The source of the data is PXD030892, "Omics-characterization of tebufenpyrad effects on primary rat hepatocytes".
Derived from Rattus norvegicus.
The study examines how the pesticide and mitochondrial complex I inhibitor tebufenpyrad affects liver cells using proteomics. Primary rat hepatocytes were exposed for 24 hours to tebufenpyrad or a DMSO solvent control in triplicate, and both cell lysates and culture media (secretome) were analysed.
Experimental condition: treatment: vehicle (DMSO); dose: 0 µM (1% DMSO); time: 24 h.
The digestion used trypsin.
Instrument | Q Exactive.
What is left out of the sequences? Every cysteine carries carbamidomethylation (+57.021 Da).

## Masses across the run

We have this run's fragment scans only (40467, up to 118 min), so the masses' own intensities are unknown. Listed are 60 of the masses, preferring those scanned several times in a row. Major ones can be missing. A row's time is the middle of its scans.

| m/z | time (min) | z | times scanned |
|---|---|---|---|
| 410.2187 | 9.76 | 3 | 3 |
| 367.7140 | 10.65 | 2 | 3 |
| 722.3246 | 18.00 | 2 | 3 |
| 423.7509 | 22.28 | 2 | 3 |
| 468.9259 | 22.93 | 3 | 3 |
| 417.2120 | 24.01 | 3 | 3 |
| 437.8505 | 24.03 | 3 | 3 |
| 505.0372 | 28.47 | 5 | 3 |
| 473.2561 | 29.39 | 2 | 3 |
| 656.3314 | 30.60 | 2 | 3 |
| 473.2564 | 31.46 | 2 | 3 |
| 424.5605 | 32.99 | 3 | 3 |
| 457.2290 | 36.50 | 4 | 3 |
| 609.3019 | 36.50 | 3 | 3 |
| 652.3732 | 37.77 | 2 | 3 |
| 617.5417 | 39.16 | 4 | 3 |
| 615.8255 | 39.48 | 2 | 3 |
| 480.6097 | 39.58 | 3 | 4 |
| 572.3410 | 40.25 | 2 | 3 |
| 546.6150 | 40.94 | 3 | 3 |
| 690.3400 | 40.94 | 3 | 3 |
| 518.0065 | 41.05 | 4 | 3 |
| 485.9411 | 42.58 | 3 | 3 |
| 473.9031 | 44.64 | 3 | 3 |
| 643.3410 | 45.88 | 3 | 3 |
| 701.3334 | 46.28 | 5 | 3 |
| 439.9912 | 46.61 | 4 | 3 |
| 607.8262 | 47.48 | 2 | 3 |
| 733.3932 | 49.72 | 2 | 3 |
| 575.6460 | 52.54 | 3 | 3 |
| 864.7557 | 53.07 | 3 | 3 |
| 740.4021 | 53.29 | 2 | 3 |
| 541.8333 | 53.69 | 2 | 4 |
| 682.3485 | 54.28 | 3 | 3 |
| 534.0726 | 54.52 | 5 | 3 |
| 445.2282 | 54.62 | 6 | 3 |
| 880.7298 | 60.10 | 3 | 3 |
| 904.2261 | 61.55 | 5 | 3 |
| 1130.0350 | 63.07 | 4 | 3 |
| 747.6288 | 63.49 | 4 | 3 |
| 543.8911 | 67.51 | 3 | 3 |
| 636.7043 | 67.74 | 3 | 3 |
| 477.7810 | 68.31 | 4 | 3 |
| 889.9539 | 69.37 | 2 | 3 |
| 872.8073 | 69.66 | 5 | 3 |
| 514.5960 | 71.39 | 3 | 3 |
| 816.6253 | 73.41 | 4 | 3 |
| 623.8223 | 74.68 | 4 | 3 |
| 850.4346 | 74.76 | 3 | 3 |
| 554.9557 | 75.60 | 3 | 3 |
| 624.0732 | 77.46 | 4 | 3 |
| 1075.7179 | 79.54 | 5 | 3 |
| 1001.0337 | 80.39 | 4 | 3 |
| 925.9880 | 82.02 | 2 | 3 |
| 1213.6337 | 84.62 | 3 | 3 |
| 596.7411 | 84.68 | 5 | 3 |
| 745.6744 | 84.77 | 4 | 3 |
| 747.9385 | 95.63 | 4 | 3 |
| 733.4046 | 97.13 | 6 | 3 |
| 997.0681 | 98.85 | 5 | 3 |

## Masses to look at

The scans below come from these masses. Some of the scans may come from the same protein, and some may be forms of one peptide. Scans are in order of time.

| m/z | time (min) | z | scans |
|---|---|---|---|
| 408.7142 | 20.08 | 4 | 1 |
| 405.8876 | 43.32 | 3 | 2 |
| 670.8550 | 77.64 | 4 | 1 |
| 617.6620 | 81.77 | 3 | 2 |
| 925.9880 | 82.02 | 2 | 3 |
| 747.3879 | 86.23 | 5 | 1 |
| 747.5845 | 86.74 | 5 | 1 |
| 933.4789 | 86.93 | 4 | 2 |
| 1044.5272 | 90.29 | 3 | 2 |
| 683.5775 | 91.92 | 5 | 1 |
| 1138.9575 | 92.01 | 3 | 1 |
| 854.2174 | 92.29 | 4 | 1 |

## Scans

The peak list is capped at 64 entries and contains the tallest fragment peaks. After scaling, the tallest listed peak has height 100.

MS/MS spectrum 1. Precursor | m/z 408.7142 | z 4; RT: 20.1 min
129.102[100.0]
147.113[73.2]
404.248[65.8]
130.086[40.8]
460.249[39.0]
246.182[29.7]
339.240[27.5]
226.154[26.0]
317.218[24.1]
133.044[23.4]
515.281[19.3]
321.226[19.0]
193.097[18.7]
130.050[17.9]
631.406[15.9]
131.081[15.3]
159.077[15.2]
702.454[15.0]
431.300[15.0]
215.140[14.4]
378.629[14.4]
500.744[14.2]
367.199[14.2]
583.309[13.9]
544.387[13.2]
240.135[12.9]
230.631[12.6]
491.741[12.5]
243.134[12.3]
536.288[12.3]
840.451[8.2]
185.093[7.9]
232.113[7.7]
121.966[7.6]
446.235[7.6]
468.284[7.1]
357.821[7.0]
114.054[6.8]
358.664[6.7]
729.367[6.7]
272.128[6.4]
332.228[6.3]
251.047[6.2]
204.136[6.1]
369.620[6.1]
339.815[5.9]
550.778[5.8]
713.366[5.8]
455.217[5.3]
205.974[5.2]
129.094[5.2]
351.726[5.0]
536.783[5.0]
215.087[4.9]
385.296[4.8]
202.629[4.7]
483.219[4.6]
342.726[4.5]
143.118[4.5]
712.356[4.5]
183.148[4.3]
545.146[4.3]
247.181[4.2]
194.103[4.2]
Candidates, best first:
#1 KPLEDEKCVESAVK | 0.99
Ion assignments: 147.113 y1, 246.182 y2, 317.218 y3, 404.248 y4, 202.629 y4 2+, 226.154 b2, 339.240 b3, 468.284 b4, 583.309 b5, 712.356 b6, 840.451 b7, 500.744 b8 2+, 129.102 y1-H2O, 130.086 y1-NH3, 515.281 y5-H2O, 321.226 b3-H2O, 491.741 b8-H2O 2+, 131.081 internal SA-CO, 159.077 internal SA, 215.140 internal LE-CO, 243.134 internal LE, 455.217 internal PLED, 133.044 immonium C(cam)

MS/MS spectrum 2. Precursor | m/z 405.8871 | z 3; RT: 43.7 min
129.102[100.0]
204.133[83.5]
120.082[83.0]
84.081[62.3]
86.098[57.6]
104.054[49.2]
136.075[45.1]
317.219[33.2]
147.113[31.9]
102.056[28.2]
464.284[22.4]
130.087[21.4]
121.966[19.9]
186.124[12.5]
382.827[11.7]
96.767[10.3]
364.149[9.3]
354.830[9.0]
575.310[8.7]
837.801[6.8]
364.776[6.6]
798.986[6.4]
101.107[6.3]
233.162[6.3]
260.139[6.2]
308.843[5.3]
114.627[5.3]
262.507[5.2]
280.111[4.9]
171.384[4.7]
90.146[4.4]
Candidates, best first: no peptide assigned

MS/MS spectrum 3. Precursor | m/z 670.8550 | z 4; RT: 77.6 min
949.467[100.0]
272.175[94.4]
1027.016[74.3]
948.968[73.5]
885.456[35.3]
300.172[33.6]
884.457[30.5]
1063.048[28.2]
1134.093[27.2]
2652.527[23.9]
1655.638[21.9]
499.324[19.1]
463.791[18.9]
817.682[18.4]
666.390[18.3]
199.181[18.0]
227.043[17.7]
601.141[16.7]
Candidates, best first:
#1 WLLAAAGVEFEEQFLKTRDDLAR picked at isotope +2 | 0.60
#2 other | 0.40
Ion assignments: 884.457 y14 2+, 948.968 y15 2+, 1027.016 y17 2+, 300.172 b2, 272.175 a2, 949.467 y15 2+ isotope

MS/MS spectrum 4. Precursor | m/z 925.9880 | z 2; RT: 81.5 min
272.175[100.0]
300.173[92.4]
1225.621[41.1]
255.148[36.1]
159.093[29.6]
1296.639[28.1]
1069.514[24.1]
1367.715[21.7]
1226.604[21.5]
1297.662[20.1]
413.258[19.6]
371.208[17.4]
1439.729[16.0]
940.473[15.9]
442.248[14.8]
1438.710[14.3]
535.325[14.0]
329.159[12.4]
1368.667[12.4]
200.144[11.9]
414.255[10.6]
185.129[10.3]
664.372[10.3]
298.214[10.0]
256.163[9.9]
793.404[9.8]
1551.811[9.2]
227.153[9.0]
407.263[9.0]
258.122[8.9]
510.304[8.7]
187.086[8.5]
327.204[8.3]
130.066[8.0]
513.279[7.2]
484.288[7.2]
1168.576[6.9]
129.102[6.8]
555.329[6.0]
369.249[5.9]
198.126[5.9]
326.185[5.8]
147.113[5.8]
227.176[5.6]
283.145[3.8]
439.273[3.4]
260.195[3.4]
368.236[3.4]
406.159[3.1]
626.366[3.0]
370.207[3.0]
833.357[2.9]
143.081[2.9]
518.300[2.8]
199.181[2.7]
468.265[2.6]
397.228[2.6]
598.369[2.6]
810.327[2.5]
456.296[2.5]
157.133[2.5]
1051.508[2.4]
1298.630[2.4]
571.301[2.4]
Candidates, best first:
#1 WLLAAAGVEFEEQFLK | 0.99
Ion assignments: 147.113 y1, 260.195 y2, 407.263 y3, 535.325 y4, 664.372 y5, 793.404 y6, 940.473 y7, 1069.514 y8, 1168.576 y9, 1225.621 y10, 1296.639 y11, 1438.710 y13, 1551.811 y14, 300.173 b2, 413.258 b3, 484.288 b4, 555.329 b5, 626.366 b6, 129.102 y1-H2O, 518.300 y4-NH3, 1051.508 y8-H2O, 1298.630 b12-H2O, 272.175 a2, 456.296 a4, 598.369 a6, 143.081 internal AA, 157.133 internal LA-CO, 185.129 internal LA, 199.181 internal LL-CO, 227.176 internal LL, 256.163 internal LAA, 298.214 internal LLA, 327.204 internal LAAA, 369.249 internal LLAA, 406.159 internal EFE, 159.093 immonium W

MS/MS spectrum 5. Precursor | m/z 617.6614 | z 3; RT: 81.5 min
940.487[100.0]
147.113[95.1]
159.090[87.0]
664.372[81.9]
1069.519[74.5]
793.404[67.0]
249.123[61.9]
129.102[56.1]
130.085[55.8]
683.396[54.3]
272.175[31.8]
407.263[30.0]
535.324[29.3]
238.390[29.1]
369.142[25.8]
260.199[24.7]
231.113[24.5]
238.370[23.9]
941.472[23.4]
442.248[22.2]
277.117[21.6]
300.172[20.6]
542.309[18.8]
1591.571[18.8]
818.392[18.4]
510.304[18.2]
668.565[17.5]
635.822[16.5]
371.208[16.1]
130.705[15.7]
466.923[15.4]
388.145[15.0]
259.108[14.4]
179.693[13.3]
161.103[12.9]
The same neutral mass as scan 4, at another charge and at about the same time. The peaks in common include scan 4's y1, y2, y3, y4, y5, y6, y7 and y8.
Candidates, best first:
#1 WLLAAAGVEFEEQFLK | 0.99
Ion assignments: 147.113 y1, 260.199 y2, 407.263 y3, 535.324 y4, 664.372 y5, 793.404 y6, 940.487 y7, 1069.519 y8, 300.172 b2, 683.396 b7, 129.102 y1-H2O, 130.085 y1-NH3, 272.175 a2, 249.123 internal EF-CO, 259.108 internal EF-H2O, 277.117 internal EF, 159.090 immonium W

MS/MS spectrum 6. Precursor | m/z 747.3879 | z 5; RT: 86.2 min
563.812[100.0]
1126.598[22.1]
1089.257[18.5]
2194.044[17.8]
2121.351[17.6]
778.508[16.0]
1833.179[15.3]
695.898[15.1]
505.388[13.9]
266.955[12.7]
Candidates, best first:
#1 ALIDMYAEGVADLDEIVLHYPYIPPGEKEASLAK picked at isotope +2 | 0.60
#2 other | 0.40
Ion assignments: 1126.598 y11, 563.812 y11 2+

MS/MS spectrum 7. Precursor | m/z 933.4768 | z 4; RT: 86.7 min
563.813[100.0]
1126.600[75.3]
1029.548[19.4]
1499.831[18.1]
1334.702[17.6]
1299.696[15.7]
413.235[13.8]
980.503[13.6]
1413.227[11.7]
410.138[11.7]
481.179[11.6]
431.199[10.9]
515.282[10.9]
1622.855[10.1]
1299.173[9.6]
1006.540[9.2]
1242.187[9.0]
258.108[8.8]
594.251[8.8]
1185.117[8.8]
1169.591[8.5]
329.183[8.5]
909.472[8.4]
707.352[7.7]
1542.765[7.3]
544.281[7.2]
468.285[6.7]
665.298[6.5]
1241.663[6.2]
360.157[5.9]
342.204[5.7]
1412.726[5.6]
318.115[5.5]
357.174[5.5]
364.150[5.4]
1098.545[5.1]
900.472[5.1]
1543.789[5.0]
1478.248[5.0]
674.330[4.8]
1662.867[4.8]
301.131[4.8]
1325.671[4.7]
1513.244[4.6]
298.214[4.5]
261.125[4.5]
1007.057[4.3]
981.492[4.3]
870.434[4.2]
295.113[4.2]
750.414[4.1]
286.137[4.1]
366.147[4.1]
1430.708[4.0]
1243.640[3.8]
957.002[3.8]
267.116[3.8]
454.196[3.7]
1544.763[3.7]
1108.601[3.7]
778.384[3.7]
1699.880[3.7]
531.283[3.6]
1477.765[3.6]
Candidates, best first:
#1 ALIDMYAEGVADLDEIVLHYPYIPPGEKEASLAK | 0.99
Ion assignments: 1029.548 y10, 515.282 y10 2+, 1126.600 y11, 563.813 y11 2+, 1499.831 y14, 750.414 y14 2+, 1662.867 y15, 900.472 y16 2+, 957.002 y17 2+, 1006.540 y18 2+, 1185.117 y21 2+, 1241.663 y22 2+, 1299.173 y23 2+, 1334.702 y24 2+, 1412.726 y26 2+, 298.214 b3, 413.235 b4, 544.281 b5, 707.352 b6, 778.384 b7, 1108.601 y11-H2O, 1325.671 y24-H2O 2+, 258.108 internal AEG, 261.125 internal YP, 286.137 internal EGV, 301.131 internal HY, 329.183 internal KEA, 342.204 internal LID, 357.174 internal AEGV, 360.157 internal IDM, 364.150 internal YAE, 366.147 internal MYA, 410.138 internal DMY, 1413.227 y26 2+ isotope

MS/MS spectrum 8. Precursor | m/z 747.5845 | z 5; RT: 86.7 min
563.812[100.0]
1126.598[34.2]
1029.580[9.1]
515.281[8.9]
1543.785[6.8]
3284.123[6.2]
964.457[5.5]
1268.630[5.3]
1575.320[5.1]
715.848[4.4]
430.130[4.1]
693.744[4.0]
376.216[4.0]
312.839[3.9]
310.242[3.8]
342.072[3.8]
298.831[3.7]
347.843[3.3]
Candidates, best first:
#1 ALIDMYAEGVADLDEIVLHYPYIPPGEKEASLAK picked at isotope +3 | 0.60
#2 other | 0.40
Ion assignments: 515.281 y10 2+, 1126.598 y11, 563.812 y11 2+, 964.457 b9

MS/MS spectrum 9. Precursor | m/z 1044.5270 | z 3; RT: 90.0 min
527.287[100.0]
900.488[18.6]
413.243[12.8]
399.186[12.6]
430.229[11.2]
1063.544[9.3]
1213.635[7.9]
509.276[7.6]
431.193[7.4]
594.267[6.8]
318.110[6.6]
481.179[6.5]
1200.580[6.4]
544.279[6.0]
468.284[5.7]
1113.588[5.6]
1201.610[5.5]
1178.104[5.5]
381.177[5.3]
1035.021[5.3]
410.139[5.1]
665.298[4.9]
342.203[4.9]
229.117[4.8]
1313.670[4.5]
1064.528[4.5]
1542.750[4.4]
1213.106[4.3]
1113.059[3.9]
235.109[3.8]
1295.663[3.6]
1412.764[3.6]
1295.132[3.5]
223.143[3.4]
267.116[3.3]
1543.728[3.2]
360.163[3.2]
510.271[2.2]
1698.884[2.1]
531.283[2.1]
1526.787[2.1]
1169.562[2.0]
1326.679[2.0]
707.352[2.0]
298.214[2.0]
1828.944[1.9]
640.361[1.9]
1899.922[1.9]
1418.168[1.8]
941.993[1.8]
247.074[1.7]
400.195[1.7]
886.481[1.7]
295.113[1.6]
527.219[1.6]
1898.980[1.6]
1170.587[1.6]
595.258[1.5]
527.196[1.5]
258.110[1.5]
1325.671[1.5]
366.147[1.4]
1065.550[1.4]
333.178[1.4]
Compared with scan 7, this peptide measures about 599.32 Da lighter. Shared peaks include that scan's b3, b4, b5 and b6. Moved by the same mass, divided by the ion's charge: that scan's y10 to 430.229 (y4 here), y11 to 527.287 (y5 here), y15 to 1063.544 (y9 here), y22 2+ to 941.993 (y16 2+ here), y26 2+ to 1113.059 (y20 2+ here).
Candidates, best first:
#1 ALIDMYAEGVADLDEIVLHYPYIPPGEK | 0.99
Ion assignments: 333.178 y3, 430.229 y4, 527.287 y5, 640.361 y6, 900.488 y8, 1063.544 y9, 1313.670 y11, 1412.764 y12, 941.993 y16 2+, 1113.059 y20 2+, 1213.106 y22 2+, 298.214 b3, 413.243 b4, 544.279 b5, 707.352 b6, 1035.021 b19 2+, 509.276 y5-H2O, 1295.663 y11-H2O, 229.117 internal ID, 235.109 internal YA, 247.074 internal DM, 258.110 internal AEG, 267.116 internal MY-CO, 295.113 internal MY, 342.203 internal LID, 366.147 internal MYA, 381.177 internal PPGE, 410.139 internal DMY, 481.179 internal DMYA

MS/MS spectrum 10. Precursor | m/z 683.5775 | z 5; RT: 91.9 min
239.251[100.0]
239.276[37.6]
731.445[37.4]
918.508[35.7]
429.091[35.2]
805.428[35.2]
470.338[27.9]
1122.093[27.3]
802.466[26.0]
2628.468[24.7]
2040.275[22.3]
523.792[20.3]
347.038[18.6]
Candidates, best first:
#1 LSRADVYLVQVLYHVEELDPSALANFPLLK picked at isotope +1 | 0.60
#2 other | 0.40
Ion assignments: 470.338 y4, 731.445 y6, 802.466 y7, 805.428 b7, 918.508 b8, 1122.093 b19 2+

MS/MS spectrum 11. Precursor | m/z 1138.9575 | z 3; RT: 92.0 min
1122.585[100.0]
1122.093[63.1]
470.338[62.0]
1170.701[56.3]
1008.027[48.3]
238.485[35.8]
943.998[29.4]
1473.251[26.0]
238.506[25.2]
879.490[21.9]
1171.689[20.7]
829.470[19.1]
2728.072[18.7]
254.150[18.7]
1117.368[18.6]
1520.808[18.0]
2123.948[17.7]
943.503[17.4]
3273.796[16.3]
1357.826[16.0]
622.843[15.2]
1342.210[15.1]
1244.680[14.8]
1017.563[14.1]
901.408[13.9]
Candidates, best first:
#1 LSRADVYLVQVLYHVEELDPSALANFPLLK picked at isotope +2 | 0.90
Ion assignments: 470.338 y4, 1170.701 y11, 1017.563 b9, 1244.680 b11, 622.843 b11 2+, 829.470 b14 2+, 943.503 b16 2+, 1008.027 b17 2+, 1122.093 b19 2+, 1520.808 b27 2+, 943.998 b16 2+ isotope

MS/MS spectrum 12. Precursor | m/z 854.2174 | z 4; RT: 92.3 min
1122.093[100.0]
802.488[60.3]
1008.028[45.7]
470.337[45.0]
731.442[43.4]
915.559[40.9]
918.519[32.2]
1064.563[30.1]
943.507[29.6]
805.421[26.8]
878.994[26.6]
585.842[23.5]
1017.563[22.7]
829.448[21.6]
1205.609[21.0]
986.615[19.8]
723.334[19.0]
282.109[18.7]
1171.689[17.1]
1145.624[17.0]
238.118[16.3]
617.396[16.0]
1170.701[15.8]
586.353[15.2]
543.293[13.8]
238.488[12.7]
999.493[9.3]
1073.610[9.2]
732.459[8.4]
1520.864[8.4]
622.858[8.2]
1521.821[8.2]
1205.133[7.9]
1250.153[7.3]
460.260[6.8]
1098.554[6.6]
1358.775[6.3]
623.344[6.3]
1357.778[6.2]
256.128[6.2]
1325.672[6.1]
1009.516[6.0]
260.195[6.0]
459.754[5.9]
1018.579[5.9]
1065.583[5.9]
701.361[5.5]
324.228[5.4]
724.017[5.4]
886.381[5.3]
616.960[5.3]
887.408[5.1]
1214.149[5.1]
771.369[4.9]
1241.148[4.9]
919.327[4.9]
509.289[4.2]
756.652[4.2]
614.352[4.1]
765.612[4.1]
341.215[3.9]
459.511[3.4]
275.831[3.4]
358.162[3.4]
Candidates, best first:
#1 LSRADVYLVQVLYHVEELDPSALANFPLLK picked at isotope +1 | 0.99
Ion assignments: 260.195 y2, 470.337 y4, 617.396 y5, 731.442 y6, 802.488 y7, 915.559 y8, 986.615 y9, 1170.701 y11, 585.842 y11 2+, 543.293 b5, 805.421 b7, 918.519 b8, 459.754 b8 2+, 1017.563 b9, 509.289 b9 2+, 1145.624 b10, 622.858 b11 2+, 1357.778 b12, 1520.864 b13, 829.448 b14 2+, 878.994 b15 2+, 943.507 b16 2+, 1008.028 b17 2+, 1064.563 b18 2+, 1122.093 b19 2+, 1214.149 b21 2+, 614.352 b11-NH3 2+, 1205.133 b21-H2O 2+, 1205.609 b21-NH3 2+, 1241.148 b22-NH3 2+, 238.118 internal PSA-H2O, 256.128 internal PSA, 324.228 internal PLL, 341.215 internal LVQ, 358.162 internal VEE, 460.260 b8 2+ isotope, 1358.775 b12 isotope

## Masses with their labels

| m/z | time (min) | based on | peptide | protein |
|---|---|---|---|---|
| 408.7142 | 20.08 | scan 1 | KPLEDEKCVESAVK | Gsta3 |
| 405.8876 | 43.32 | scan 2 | unknown | - |
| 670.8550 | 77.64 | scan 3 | WLLAAAGVEFEEQFLKTRDDLAR picked at isotope +2 (uncertain) | Gsta3, if the peptide is right |
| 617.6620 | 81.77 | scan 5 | WLLAAAGVEFEEQFLK | Gsta3 |
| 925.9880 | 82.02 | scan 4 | WLLAAAGVEFEEQFLK | Gsta3 |
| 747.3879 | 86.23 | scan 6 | ALIDMYAEGVADLDEIVLHYPYIPPGEKEASLAK picked at isotope +2 (uncertain) | Gsta3, if the peptide is right |
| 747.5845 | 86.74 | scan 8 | ALIDMYAEGVADLDEIVLHYPYIPPGEKEASLAK picked at isotope +3 (uncertain) | Gsta3, if the peptide is right |
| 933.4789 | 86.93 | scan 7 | ALIDMYAEGVADLDEIVLHYPYIPPGEKEASLAK | Gsta3 |
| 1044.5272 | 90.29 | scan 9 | ALIDMYAEGVADLDEIVLHYPYIPPGEK | Gsta3 |
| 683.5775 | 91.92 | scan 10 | LSRADVYLVQVLYHVEELDPSALANFPLLK picked at isotope +1 (uncertain) | Gsta3, if the peptide is right |
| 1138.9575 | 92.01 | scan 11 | LSRADVYLVQVLYHVEELDPSALANFPLLK picked at isotope +2 | Gsta3 |
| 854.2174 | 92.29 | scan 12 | LSRADVYLVQVLYHVEELDPSALANFPLLK picked at isotope +1 | Gsta3 |

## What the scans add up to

- Scans 1, 4, 5, 7, 9, 11 and 12: 5 peptides of Glutathione S-transferase alpha-3 (Gsta3, P04904). These scans cover residues 21-36, 90-123, 153-182 and 205-218 of its 221 residues. Scans 3, 6, 8 and 10 may belong here too.